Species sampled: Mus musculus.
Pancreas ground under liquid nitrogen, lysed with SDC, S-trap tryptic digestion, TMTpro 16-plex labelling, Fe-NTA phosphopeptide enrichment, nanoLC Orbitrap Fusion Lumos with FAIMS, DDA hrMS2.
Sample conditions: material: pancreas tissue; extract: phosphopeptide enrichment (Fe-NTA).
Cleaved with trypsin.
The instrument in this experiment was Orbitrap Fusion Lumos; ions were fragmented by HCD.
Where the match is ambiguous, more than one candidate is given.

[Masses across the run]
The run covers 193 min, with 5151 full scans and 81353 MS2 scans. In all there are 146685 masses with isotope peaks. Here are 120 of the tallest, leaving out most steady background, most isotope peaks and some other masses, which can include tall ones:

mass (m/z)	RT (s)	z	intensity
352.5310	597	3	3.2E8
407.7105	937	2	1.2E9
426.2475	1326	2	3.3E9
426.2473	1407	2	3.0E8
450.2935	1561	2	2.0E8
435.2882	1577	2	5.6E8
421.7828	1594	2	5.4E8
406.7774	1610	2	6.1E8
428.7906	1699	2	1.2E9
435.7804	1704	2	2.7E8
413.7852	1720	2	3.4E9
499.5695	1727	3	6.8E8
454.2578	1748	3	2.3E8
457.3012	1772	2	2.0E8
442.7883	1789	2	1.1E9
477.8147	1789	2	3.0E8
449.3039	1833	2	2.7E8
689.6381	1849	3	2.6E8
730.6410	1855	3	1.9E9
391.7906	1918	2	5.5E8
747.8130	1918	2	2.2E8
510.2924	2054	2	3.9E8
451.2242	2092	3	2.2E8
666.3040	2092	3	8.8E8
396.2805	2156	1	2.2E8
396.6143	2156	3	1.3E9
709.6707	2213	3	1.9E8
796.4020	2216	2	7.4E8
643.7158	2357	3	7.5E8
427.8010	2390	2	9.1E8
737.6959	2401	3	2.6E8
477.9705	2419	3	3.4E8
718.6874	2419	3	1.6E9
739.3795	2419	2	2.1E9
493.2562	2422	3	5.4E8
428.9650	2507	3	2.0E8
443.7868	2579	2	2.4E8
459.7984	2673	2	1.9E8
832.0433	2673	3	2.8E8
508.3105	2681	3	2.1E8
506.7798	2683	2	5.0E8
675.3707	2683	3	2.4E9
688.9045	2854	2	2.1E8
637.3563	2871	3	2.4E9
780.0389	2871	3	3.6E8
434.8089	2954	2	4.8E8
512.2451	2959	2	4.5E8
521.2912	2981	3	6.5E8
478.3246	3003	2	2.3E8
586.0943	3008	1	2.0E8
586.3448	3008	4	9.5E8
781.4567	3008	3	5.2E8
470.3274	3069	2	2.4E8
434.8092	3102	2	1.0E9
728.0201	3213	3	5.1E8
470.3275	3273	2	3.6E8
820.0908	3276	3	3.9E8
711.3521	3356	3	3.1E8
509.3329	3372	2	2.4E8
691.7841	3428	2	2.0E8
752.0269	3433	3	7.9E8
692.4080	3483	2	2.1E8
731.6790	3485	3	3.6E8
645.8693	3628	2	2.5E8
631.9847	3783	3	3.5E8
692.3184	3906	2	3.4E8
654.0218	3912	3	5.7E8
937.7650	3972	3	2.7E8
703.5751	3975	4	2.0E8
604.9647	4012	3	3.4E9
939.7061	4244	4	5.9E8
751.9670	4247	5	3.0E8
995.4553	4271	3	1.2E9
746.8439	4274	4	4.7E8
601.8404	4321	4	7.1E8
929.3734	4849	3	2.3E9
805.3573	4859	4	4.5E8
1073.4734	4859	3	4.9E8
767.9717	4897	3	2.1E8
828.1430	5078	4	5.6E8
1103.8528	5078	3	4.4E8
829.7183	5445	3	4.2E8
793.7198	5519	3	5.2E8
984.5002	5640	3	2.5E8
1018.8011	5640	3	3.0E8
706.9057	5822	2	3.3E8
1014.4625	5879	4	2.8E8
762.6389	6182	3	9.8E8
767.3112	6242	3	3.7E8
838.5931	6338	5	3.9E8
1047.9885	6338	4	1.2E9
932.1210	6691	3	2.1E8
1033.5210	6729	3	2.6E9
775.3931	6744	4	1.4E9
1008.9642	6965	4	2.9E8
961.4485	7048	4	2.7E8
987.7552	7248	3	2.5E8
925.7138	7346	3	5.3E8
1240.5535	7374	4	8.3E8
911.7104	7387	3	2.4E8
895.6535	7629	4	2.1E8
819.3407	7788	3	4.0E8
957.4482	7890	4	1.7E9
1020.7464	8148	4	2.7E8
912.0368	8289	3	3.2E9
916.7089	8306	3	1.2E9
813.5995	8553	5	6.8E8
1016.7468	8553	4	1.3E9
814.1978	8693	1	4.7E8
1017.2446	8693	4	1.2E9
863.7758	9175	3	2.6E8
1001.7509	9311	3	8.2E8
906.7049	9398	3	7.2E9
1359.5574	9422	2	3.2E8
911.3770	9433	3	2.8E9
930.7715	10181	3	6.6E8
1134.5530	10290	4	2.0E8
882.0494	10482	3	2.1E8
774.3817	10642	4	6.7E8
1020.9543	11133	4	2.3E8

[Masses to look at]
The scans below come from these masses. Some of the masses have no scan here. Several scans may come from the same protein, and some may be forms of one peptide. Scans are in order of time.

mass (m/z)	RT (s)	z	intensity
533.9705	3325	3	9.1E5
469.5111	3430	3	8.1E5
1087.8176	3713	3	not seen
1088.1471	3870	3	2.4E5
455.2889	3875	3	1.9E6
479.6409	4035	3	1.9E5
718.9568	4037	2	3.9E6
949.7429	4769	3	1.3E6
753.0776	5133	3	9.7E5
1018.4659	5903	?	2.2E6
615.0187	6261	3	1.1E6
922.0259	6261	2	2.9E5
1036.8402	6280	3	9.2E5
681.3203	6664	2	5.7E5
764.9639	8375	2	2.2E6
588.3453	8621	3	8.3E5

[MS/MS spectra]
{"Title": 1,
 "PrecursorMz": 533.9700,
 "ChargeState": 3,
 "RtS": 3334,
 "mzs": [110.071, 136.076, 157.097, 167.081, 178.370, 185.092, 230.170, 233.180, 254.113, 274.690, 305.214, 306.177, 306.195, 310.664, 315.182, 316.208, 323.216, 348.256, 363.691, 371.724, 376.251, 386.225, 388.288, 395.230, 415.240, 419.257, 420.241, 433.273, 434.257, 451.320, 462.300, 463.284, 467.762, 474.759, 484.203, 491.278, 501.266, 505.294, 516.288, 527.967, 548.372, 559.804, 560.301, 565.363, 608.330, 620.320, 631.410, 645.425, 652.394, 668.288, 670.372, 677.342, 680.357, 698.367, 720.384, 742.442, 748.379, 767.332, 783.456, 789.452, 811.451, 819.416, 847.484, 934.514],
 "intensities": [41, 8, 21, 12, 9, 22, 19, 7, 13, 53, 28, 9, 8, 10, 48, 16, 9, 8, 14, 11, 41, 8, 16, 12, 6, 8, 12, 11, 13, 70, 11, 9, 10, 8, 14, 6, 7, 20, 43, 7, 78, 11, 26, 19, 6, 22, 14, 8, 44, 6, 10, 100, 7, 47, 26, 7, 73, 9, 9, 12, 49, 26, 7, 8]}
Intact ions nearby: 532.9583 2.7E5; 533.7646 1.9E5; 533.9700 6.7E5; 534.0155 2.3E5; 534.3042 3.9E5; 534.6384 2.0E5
Ions assigned:
451.320	y1 +K(tmtpro)
565.363	y2 +N
652.394	y3 +S
789.452	y4 +H
395.230	y4(2+)
434.257	b1 +(tmtpro)-E
698.367	b3 +TY
811.451	b4 +L
474.759	b5(2+) +H
386.225	y4-H2O(2+)
680.357	b3-H2O
670.372	a3
783.456	a4
527.967	prec-H2O(3+)
110.071	H immonium
136.076	Y immonium
305.214	cleaved tag
Best candidate: (tmtpro)-ETYLHSNK(tmtpro), almost certain, 99%
Source protein: Serpin I2 (Serpini2, Q9JK88)

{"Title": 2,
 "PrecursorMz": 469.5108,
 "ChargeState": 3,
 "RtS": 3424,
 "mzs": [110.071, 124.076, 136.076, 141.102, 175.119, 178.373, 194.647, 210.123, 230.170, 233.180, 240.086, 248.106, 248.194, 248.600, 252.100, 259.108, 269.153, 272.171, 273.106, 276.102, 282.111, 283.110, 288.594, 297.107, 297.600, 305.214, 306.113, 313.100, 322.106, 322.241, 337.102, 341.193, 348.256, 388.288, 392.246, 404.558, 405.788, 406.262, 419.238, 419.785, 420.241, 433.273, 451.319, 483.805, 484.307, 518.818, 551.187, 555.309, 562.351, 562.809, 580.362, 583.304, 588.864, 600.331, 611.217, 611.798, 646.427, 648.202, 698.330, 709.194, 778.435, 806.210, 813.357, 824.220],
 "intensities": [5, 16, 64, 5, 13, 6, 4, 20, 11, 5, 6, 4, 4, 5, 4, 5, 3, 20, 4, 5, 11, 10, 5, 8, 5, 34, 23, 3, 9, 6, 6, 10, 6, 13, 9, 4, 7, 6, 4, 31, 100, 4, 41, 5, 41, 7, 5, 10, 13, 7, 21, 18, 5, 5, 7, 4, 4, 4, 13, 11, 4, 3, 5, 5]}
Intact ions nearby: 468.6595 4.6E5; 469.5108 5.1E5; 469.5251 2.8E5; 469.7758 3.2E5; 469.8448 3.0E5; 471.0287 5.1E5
Ions assigned: no ion series assigned
Best candidate: no peptide assigned

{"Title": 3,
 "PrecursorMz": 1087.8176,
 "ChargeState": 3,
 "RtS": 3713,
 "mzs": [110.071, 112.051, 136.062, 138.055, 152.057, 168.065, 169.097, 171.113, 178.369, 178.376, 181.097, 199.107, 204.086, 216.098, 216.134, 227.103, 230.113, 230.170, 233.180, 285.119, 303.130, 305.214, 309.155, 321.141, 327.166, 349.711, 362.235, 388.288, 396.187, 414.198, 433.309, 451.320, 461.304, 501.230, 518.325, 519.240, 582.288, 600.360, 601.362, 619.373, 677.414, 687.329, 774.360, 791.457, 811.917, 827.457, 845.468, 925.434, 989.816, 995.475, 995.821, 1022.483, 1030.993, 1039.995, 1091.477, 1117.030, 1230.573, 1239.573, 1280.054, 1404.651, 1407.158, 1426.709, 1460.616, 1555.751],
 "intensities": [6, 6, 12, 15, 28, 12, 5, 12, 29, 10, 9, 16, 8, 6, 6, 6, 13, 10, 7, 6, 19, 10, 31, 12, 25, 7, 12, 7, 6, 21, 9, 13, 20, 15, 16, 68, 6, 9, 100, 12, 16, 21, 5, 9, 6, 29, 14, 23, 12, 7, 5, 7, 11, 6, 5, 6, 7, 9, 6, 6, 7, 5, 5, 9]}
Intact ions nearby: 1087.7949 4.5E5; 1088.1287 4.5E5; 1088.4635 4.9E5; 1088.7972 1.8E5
Ions assigned:
321.141	y3 +QSS
519.240	y5 +PT
687.329	y7 +PA
774.360	y8 +S
362.235	b1 +(tmtpro)-G
461.304	b2 +V
518.325	b3 +G
925.434	b6 +T(ph)PE
1022.483	b7 +P
303.130	y3-H2O
501.230	y5-H2O
601.362	b4-H3PO4
827.457	b6-H3PO4
1426.709	b12-H3PO4
1555.751	b13-H3PO4
995.475	b17-H3PO4(2+)
1030.993	b18-H3PO4(2+)
433.309	a2
169.097	internal-PA
171.113	internal-PT-CO
181.097	internal-PT-H2O
199.107	internal-PT
216.098	internal-TN
227.103	internal-PE
230.113	internal-TQ
309.155	internal-PTQ-H2O
327.166	internal-PTQ
414.198	internal-PTQS
582.288	internal-PAPTQS
110.071	H immonium
305.214	cleaved tag
Best candidate: (tmtpro)-GVGT(ph)PEPTNSAEEPEHAANGSASPAPTQSS, highly likely, 85%; else other, less likely, 15%
Source protein: Receptor-type tyrosine-protein phosphatase C (Ptprc, P06800)

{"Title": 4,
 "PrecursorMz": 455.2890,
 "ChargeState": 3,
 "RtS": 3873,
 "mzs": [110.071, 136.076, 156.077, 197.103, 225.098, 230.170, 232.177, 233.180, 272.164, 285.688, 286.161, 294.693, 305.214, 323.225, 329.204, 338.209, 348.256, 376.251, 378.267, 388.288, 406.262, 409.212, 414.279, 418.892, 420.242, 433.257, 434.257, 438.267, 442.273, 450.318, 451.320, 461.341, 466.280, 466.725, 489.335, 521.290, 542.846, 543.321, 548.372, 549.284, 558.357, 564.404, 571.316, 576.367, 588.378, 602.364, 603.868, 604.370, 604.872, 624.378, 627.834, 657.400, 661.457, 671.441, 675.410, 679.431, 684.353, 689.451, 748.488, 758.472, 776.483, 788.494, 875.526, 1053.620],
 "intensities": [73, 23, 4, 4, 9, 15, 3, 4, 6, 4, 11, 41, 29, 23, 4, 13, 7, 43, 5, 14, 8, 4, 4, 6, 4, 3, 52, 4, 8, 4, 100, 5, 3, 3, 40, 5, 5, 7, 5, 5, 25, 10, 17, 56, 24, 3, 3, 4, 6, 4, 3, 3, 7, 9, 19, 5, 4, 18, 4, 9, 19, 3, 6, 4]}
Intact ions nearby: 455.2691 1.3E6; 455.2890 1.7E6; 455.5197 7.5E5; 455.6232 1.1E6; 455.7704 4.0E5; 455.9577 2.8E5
Ions assigned:
451.320	y1 +K(tmtpro)
588.378	y2 +H
294.693	y2(2+)
675.410	y3 +S
338.209	y3(2+)
788.494	y4 +L
875.526	y5 +S
438.267	y5(2+)
376.251	b1 +(tmtpro)-A
489.335	b2 +I
576.367	b3 +S
689.451	b4 +L
776.483	b5 +S
657.400	y3-H2O
329.204	y3-H2O(2+)
558.357	b3-H2O
671.441	b4-H2O
758.472	b5-H2O
348.256	a1
461.341	a2
548.372	a3
661.457	a4
748.488	a5
197.103	internal-SH-CO
225.098	internal-SH
110.071	H immonium
305.214	cleaved tag
Best candidate: (tmtpro)-AISLSHK(tmtpro), almost certain, 99%
Source protein: Serpin I2 (Serpini2, Q9JK88)

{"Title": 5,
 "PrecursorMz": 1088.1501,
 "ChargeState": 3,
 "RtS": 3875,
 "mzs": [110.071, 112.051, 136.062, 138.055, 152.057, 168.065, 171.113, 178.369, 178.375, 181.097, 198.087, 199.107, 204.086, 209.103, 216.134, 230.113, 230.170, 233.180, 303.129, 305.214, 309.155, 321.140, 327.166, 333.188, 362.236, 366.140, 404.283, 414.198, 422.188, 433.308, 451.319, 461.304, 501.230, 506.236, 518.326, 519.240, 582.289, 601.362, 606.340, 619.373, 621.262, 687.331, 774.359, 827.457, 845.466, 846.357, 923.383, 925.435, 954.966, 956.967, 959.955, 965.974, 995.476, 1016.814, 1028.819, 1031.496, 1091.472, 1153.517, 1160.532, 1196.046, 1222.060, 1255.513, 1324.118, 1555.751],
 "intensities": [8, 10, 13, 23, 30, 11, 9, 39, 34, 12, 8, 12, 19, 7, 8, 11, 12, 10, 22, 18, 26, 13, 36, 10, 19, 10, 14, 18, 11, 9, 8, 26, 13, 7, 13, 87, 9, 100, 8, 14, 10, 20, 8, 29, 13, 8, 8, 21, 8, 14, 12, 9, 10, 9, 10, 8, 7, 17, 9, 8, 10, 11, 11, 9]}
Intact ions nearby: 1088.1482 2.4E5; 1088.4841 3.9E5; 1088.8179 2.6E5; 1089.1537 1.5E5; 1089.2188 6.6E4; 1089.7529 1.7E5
Compared with scan 3, the neutral mass is about 1.00 Da heavier. Shared peaks include scan 3's b1, b2, b3, y3, y5, y7 and y8.
Ions assigned:
321.140	y3 +QSS
422.188	y4 +T
519.240	y5 +P
687.331	y7 +PA
774.359	y8 +S
362.236	b1 +(tmtpro)-G
461.304	b2 +V
518.326	b3 +G
619.373	b4 +T
845.466	b6 +PE
303.129	y3-H2O
501.230	y5-H2O
601.362	b4-H2O
827.457	b6-H2O
1555.751	b13-H3PO4
959.955	b16-H3PO4(2+)
995.476	b17-H3PO4(2+)
1160.532	b21-H3PO4(2+)
1196.046	b22-H3PO4(2+)
433.308	a2
171.113	internal-TP-CO
181.097	internal-TP-H2O
199.107	internal-TP
209.103	internal-HA
230.113	internal-TQ
309.155	internal-PTQ-H2O
327.166	internal-PTQ
414.198	internal-PTQS
506.236	internal-PEHAA
582.289	internal-PAPTQS
621.262	internal-PEHAAN(deam)
110.071	H immonium
305.214	cleaved tag
Best candidate: (tmtpro)-GVGTPEPT(ph)NSAEEPEHAAN(deam)GSASPAPTQSS, highly likely, 90%
Source protein: Receptor-type tyrosine-protein phosphatase C (Ptprc, P06800)

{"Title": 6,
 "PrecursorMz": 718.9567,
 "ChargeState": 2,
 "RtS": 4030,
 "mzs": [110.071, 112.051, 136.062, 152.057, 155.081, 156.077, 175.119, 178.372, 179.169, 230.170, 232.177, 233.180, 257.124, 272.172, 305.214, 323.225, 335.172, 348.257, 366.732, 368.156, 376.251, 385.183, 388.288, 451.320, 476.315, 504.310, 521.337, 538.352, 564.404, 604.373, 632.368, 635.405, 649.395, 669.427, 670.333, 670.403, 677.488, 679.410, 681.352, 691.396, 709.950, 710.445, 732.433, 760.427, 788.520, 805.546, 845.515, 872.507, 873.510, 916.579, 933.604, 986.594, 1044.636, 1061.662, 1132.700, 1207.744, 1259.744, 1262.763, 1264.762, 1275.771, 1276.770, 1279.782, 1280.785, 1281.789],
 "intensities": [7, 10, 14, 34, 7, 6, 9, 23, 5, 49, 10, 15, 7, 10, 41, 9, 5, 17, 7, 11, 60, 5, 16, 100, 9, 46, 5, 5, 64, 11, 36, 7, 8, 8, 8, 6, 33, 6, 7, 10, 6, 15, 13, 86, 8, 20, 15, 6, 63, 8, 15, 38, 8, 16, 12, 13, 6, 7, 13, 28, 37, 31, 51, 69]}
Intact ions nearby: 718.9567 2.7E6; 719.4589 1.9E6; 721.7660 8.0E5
Ions assigned:
451.320	y1 +K(tmtpro)
564.404	y2 +L
677.488	y3 +I
805.546	y4 +Q
933.604	y5 +Q
1061.662	y6 +Q
376.251	b1 +(tmtpro)-A
504.310	b2 +Q
632.368	b3 +Q
760.427	b4 +Q
873.510	b5 +I
986.594	b6 +L
788.520	y4-NH3
916.579	y5-NH3
1044.636	y6-NH3
348.257	a1
476.315	a2
604.373	a3
732.433	a4
845.515	a5
709.950	prec-H2O(2+)
710.445	prec-NH3(2+)
257.124	internal-QQ
385.183	internal-QQQ
305.214	cleaved tag
Best candidate: (tmtpro)-AQQQILK(tmtpro), almost certain, 99%
Source protein: Serpin I2 (Serpini2, Q9JK88)

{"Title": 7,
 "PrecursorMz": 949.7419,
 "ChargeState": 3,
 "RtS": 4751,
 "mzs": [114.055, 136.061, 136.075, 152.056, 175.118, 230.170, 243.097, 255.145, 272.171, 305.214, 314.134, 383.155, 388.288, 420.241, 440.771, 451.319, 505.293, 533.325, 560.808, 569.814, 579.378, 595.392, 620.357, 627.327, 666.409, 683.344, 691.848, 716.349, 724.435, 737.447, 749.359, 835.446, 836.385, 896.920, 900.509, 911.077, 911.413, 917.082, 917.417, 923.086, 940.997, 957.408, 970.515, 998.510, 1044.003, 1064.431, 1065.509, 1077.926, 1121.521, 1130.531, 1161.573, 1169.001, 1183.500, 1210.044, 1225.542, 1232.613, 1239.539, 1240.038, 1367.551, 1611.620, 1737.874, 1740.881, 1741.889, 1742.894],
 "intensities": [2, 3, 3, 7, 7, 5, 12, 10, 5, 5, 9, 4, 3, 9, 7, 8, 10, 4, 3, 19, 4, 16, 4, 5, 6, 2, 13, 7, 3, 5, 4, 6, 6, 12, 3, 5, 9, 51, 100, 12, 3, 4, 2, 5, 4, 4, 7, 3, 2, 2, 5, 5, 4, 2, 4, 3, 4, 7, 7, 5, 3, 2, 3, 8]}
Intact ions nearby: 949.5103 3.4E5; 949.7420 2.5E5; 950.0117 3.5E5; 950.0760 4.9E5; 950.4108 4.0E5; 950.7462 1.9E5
Ions assigned:
175.118	y1 +R
272.171	y2 +P
595.392	y5 +PLL
724.435	y6 +E
440.771	y7(2+) +R
505.293	y8(2+) +E
569.814	y9(2+) +E
627.327	y10(2+) +D
691.848	y11(2+) +E
749.359	y12(2+) +D
114.055	b1 +(ac)-A
243.097	b2 +E
314.134	b3 +A
957.408	b8
255.145	y2-NH3
560.808	y9-H2O(2+)
896.920	y15-H3PO4(2+)
1367.551	b12-H3PO4
1611.620	b14-H3PO4
1077.926	b18-H3PO4(2+)
1239.539	b21-H3PO4(2+)
917.082	prec-H3PO4(3+)
917.417	prec-H3PO4(3+) isotope
1240.038	b21-H3PO4(2+) isotope
Best candidate: (ac)-AEAC(cam)EPTRPS(ph)EDEDEEREPLLPR, almost certain, 99%
Source protein: Phosphatidylinositol 4-kinase type 2-beta (Pi4k2b, Q8CBQ5)

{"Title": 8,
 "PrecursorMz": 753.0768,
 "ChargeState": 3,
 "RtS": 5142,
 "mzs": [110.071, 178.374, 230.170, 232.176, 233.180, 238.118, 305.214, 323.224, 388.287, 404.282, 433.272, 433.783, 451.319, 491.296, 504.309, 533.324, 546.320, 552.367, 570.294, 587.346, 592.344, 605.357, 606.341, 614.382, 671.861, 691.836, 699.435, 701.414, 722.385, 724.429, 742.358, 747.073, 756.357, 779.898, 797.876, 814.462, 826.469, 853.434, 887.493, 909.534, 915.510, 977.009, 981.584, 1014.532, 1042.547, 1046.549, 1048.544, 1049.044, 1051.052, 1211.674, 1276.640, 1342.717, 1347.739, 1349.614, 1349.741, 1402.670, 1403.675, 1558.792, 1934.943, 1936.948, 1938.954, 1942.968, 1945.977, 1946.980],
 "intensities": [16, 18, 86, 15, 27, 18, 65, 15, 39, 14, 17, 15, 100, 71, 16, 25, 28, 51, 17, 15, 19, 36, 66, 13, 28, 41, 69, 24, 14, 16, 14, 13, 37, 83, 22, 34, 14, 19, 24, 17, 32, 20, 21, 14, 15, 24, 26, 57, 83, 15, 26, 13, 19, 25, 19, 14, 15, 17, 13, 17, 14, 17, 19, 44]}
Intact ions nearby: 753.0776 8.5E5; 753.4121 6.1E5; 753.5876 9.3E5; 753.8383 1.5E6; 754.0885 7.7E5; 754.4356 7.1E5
Ions assigned:
451.319	y1 +K(tmtpro)
552.367	y2 +T
699.435	y3 +F
814.462	y4 +D
915.510	y5 +T
1046.549	y6 +M
1276.640	y8 +TE
433.783	b2(2+) +(tmtpro)-K(tmtpro)E
981.584	b3 +D
491.296	b3(2+)
1211.674	b5 +TE
606.341	b5(2+)
1342.717	b6 +M
671.861	b6(2+)
722.385	b7(2+) +T
1558.792	b8 +D
779.898	b8(2+)
853.434	b9(2+) +F
747.073	prec-H2O(3+)
305.214	cleaved tag
Best candidate: (tmtpro)-K(tmtpro)EDTEMTDFTK(tmtpro), almost certain, 99%
Source protein: Serpin I2 (Serpini2, Q9JK88)

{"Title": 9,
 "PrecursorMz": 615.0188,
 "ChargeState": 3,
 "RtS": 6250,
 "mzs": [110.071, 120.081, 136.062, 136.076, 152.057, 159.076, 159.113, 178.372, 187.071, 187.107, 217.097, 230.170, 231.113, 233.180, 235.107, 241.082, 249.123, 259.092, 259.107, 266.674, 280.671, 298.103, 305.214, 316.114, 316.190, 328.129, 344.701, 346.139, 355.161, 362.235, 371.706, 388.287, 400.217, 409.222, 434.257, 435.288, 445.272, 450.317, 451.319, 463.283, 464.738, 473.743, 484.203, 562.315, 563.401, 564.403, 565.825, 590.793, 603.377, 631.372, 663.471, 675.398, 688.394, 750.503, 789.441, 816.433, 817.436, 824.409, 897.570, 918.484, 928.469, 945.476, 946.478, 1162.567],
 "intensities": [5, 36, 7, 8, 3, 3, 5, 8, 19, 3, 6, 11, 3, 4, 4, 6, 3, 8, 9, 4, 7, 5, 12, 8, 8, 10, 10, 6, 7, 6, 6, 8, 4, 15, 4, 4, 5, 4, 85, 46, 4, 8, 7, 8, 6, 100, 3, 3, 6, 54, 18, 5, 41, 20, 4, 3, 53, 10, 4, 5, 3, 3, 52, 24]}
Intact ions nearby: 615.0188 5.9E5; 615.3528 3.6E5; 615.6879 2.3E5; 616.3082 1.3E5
Ions assigned:
451.319	y1 +K(tmtpro)
564.403	y2 +L
663.471	y3 +V
750.503	y4 +S
897.570	y5 +F
362.235	b1 +(tmtpro)-G
463.283	b2 +T
631.372	b4 +PA
688.394	b5 +G
817.436	b6 +E
946.478	b7 +E
445.272	b2-H2O
928.469	b7-H2O
1162.567	b9-H2O
435.288	a2
603.377	a4
789.441	a6
918.484	a7
159.076	internal-GE-CO
159.113	internal-SV-CO
187.071	internal-GE
187.107	internal-SV
217.097	internal-FS-H2O
235.107	internal-FS
241.082	internal-EE-H2O
259.092	internal-EE
298.103	internal-GEE-H2O
316.114	internal-GEE
355.161	internal-PAGE
484.203	internal-PAGEE
120.081	F immonium
305.214	cleaved tag
Best candidate: (tmtpro)-GTPAGEEFSVLK(tmtpro), almost certain, 99%
Source protein: Serpin I2 (Serpini2, Q9JK88)

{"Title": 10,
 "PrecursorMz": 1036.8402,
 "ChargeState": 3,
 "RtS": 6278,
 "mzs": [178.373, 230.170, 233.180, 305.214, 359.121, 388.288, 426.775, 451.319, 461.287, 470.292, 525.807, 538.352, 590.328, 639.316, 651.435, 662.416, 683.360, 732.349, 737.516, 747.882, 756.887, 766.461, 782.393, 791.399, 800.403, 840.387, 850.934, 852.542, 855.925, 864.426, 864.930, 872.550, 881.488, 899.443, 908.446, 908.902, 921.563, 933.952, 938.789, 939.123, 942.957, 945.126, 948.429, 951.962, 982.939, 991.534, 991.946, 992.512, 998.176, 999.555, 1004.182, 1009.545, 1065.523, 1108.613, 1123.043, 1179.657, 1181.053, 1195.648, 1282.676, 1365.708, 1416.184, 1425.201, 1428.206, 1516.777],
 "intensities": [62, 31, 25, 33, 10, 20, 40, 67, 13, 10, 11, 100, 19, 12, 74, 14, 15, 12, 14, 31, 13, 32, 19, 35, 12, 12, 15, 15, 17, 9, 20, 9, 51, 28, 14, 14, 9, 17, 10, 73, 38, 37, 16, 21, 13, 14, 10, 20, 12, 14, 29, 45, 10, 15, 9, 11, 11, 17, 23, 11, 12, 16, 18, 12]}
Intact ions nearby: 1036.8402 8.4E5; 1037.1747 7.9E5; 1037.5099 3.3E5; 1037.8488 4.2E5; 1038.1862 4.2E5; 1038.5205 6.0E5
Ions assigned:
451.319	y1 +K(tmtpro)
538.352	y2 +S
651.435	y3 +L
766.461	y4 +D
881.488	y5 +D
1009.545	y6 +Q
1108.613	y7 +V
1195.648	y8 +S
1282.676	y9 +S
1516.777	y11 +SF
737.516	b1 +(tmtpro)-K(tmtpro)
852.542	b2 +D
426.775	b2(2+)
639.316	b5(2+) +S(ph)EE
732.349	b7(2+) +GE
840.387	b9(2+) +ES
992.512	y6-NH3
921.563	b3-H3PO4
461.287	b3-H3PO4(2+)
525.807	b4-H3PO4(2+)
1179.657	b5-H3PO4
590.328	b5-H3PO4(2+)
1365.708	b7-H3PO4
683.360	b7-H3PO4(2+)
747.882	b8-H3PO4(2+)
791.399	b9-H3PO4(2+)
864.930	b10-H3PO4(2+)
908.446	b11-H3PO4(2+)
948.429	b11-H2O(2+)
951.962	b12-H3PO4(2+)
991.946	b12-H2O(2+)
1065.523	b14-H3PO4(2+)
1123.043	b15-H3PO4(2+)
1004.182	prec-H3PO4(3+)
359.121	internal-QDD
305.214	cleaved tag
Best candidate: (tmtpro)-K(tmtpro)DS(ph)EEGEESFSSVQDDLSK(tmtpro), almost certain, 99%
Source protein: Replication factor C subunit 1 (Rfc1, G3UWX1)

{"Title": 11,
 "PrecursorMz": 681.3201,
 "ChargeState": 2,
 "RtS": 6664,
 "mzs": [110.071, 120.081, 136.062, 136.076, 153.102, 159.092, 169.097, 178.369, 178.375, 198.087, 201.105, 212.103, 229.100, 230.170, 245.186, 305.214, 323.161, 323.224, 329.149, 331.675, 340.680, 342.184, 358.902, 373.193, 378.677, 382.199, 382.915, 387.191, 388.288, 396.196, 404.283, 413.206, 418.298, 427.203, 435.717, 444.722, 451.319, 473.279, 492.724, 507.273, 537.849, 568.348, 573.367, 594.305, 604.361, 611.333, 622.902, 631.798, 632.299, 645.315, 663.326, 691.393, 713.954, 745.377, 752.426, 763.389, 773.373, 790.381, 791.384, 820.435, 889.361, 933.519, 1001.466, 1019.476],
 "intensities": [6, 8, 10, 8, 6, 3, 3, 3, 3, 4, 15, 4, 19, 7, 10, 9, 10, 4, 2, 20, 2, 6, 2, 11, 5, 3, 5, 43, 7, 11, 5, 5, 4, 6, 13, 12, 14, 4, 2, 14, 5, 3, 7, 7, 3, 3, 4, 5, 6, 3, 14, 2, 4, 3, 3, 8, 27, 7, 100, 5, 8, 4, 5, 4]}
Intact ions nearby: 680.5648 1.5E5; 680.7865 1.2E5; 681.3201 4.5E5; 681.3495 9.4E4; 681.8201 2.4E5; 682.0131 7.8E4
Ions assigned:
245.186	y2 +LL
473.279	y4 +PM
507.273	b2 +(tmtpro)-SD
594.305	b3 +S
889.361	b5 +S(ph)Q
663.326	b4-H3PO4
791.384	b5-H3PO4
1019.476	b7-H3PO4
342.184	internal-PML
305.214	cleaved tag
Best candidate: (tmtpro)-SDSS(ph)QPMLL, almost certain, 99%
Source protein: Dystrophin (Dmd, P11531)

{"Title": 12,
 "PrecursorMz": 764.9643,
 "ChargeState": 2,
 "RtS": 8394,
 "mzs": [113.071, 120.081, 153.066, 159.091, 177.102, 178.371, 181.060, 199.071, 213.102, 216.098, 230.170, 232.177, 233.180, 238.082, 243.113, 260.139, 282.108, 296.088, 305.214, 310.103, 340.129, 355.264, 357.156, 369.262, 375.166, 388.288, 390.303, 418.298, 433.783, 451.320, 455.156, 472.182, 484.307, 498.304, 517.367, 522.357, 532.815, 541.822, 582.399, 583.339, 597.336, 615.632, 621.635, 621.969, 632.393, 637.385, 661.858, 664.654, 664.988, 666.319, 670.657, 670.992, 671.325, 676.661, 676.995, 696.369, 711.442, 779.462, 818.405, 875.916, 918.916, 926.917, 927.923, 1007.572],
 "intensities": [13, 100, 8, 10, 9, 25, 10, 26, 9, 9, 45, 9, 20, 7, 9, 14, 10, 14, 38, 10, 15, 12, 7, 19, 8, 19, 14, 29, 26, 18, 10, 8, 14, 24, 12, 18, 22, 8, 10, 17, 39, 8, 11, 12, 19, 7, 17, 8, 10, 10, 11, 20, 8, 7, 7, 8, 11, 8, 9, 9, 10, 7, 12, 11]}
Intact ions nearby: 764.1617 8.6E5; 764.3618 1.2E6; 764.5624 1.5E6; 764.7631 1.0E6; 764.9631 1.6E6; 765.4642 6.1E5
Ions assigned:
451.320	y1 +K(tmtpro)
522.357	y2 +A
637.385	y3 +D
418.298	b1 +(tmtpro)-L
517.367	b2 +V
632.393	b3 +D
779.462	b4 +F
1007.572	b6 +LD
390.303	a1
120.081	F immonium
305.214	cleaved tag
Best candidate: (tmtpro)-LVDFLDAK(tmtpro), almost certain, 99%
Source protein: Serpin I2 (Serpini2, Q9JK88)

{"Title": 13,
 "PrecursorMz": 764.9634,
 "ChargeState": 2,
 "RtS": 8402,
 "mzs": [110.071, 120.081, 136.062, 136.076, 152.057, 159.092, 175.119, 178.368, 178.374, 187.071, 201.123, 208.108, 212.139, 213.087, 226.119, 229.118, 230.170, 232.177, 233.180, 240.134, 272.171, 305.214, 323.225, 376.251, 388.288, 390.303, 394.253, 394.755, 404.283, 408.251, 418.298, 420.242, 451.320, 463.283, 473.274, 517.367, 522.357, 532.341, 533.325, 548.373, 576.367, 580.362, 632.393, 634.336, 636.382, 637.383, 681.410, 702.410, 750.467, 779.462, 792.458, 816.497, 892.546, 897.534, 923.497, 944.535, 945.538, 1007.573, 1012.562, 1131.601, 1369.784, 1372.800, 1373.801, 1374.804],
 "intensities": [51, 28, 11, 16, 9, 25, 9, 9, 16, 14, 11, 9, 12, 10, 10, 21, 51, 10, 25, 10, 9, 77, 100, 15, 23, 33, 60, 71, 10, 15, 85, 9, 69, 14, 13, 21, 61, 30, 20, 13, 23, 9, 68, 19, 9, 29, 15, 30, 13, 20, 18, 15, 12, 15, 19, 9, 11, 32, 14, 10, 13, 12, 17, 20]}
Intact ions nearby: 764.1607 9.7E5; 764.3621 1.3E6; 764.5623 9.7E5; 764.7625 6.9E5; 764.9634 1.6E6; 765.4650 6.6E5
The same precursor as scan 12 and at about the same time. Shared peaks include scan 12's b1, b2, b3, b4, b6, y1, y2 and y3.
Ions assigned:
451.320	y1 +K(tmtpro)
522.357	y2 +A
637.383	y3 +D
750.467	y4 +L
897.534	y5 +F
1012.562	y6 +D
418.298	b1 +(tmtpro)-L
517.367	b2 +V
632.393	b3 +D
779.462	b4 +F
892.546	b5 +L
1007.573	b6 +D
390.303	a1
120.081	F immonium
305.214	cleaved tag
Best candidate: (tmtpro)-LVDFLDAK(tmtpro), almost certain, 99%
Source protein: Serpin I2 (Serpini2, Q9JK88)

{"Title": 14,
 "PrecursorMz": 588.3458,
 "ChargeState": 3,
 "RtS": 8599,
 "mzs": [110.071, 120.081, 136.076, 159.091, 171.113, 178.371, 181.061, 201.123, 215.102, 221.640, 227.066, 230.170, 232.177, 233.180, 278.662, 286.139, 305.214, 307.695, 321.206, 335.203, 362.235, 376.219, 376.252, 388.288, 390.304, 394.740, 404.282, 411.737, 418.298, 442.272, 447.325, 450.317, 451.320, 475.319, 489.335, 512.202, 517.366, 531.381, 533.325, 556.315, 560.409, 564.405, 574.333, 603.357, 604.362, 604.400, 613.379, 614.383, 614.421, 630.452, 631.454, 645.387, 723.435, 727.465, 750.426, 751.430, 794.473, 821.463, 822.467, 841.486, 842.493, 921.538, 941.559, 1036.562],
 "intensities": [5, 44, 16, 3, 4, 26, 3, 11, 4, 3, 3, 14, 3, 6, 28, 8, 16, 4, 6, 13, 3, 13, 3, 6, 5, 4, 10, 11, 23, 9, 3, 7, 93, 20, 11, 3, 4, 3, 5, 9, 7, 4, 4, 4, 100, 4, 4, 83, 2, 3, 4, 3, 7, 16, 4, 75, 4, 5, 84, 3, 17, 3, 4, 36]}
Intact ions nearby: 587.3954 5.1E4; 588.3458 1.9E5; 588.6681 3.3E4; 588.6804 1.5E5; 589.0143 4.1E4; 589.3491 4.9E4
Ions assigned:
451.320	y1 +K(tmtpro)
614.383	y2 +Y
307.695	y2(2+)
727.465	y3 +L
842.493	y4 +D
941.559	y5 +V
418.298	b1 +(tmtpro)-I
489.335	b2 +A
604.362	b3 +D
751.430	b4 +F
822.467	b5 +A
921.538	b6 +V
1036.562	b7 +D
390.304	a1
723.435	a4
794.473	a5
171.113	internal-AV
215.102	internal-VD
286.139	internal-AVD
120.081	F immonium
136.076	Y immonium
305.214	cleaved tag
Best candidate: (tmtpro)-IADFAVDLYK(tmtpro), almost certain, 99%
Source protein: Serpin I2 (Serpini2, Q9JK88)

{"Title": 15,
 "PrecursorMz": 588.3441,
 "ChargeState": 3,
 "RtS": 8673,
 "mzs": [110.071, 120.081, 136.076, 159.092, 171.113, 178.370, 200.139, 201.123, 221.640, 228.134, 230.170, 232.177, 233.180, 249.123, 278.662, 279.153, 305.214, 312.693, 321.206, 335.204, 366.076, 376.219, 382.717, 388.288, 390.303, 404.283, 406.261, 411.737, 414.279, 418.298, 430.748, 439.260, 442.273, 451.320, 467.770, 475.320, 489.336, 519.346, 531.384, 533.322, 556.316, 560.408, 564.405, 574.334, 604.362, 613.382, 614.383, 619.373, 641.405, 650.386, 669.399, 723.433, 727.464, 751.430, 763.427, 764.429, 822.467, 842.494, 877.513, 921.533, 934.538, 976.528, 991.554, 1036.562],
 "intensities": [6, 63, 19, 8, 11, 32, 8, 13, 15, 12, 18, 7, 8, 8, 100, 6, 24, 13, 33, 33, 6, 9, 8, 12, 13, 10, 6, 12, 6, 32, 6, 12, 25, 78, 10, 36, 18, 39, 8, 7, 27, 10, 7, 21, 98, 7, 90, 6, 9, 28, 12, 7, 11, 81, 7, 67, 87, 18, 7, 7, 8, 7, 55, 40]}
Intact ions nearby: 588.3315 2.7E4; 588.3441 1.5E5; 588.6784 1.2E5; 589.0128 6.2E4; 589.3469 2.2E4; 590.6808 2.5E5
Same precursor as scan 14. Shared peaks include that scan's b4, b5, b6, b7, y1, y2, y3 and y4.
Ions assigned:
451.320	y1 +K(tmtpro)
614.383	y2 +Y
727.464	y3 +L
842.494	y4 +D
418.298	b1 +(tmtpro)-I
489.336	b2 +A
604.362	b3 +D
751.430	b4 +F
822.467	b5 +A
921.533	b6 +V
1036.562	b7 +D
390.303	a1
723.433	a4
171.113	internal-AV
120.081	F immonium
136.076	Y immonium
305.214	cleaved tag
Best candidate: (tmtpro)-IADFAVDLYK(tmtpro), almost certain, 99%
Source protein: Serpin I2 (Serpini2, Q9JK88)

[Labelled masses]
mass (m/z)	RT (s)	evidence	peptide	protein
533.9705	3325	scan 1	(tmtpro)-ETYLHSNK(tmtpro)	Serpini2
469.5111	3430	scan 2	not assigned	-
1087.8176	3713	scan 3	(tmtpro)-GVGT(ph)PEPTNSAEEPEHAANGSASPAPTQSS	Ptprc
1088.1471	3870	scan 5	(tmtpro)-GVGTPEPT(ph)NSAEEPEHAAN(deam)GSASPAPTQSS	Ptprc
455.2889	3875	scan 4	(tmtpro)-AISLSHK(tmtpro)	Serpini2
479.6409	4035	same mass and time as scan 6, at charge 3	(tmtpro)-AQQQILK(tmtpro)	Serpini2
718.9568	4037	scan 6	(tmtpro)-AQQQILK(tmtpro)	Serpini2
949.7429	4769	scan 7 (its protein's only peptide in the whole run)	(ac)-AEAC(cam)EPTRPS(ph)EDEDEEREPLLPR	Pi4k2b (rests on one peptide)
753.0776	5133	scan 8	(tmtpro)-K(tmtpro)EDTEMTDFTK(tmtpro)	Serpini2
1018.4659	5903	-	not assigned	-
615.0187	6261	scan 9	(tmtpro)-GTPAGEEFSVLK(tmtpro)	Serpini2
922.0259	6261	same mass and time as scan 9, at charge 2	(tmtpro)-GTPAGEEFSVLK(tmtpro)	Serpini2
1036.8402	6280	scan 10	(tmtpro)-K(tmtpro)DS(ph)EEGEESFSSVQDDLSK(tmtpro)	Rfc1
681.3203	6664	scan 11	(tmtpro)-SDSS(ph)QPMLL	Dmd
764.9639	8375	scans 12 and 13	(tmtpro)-LVDFLDAK(tmtpro)	Serpini2
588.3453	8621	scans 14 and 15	(tmtpro)-IADFAVDLYK(tmtpro)	Serpini2

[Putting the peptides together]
- Scans 1, 4, 6, 8, 9, 12, 13, 14 and 15: 7 peptides of Serpin I2 (Serpini2, Q9JK88). These scans cover residues 26-42, 67-73, 79-90, 121-128, 137-144 and 195-205 of its 405 residues.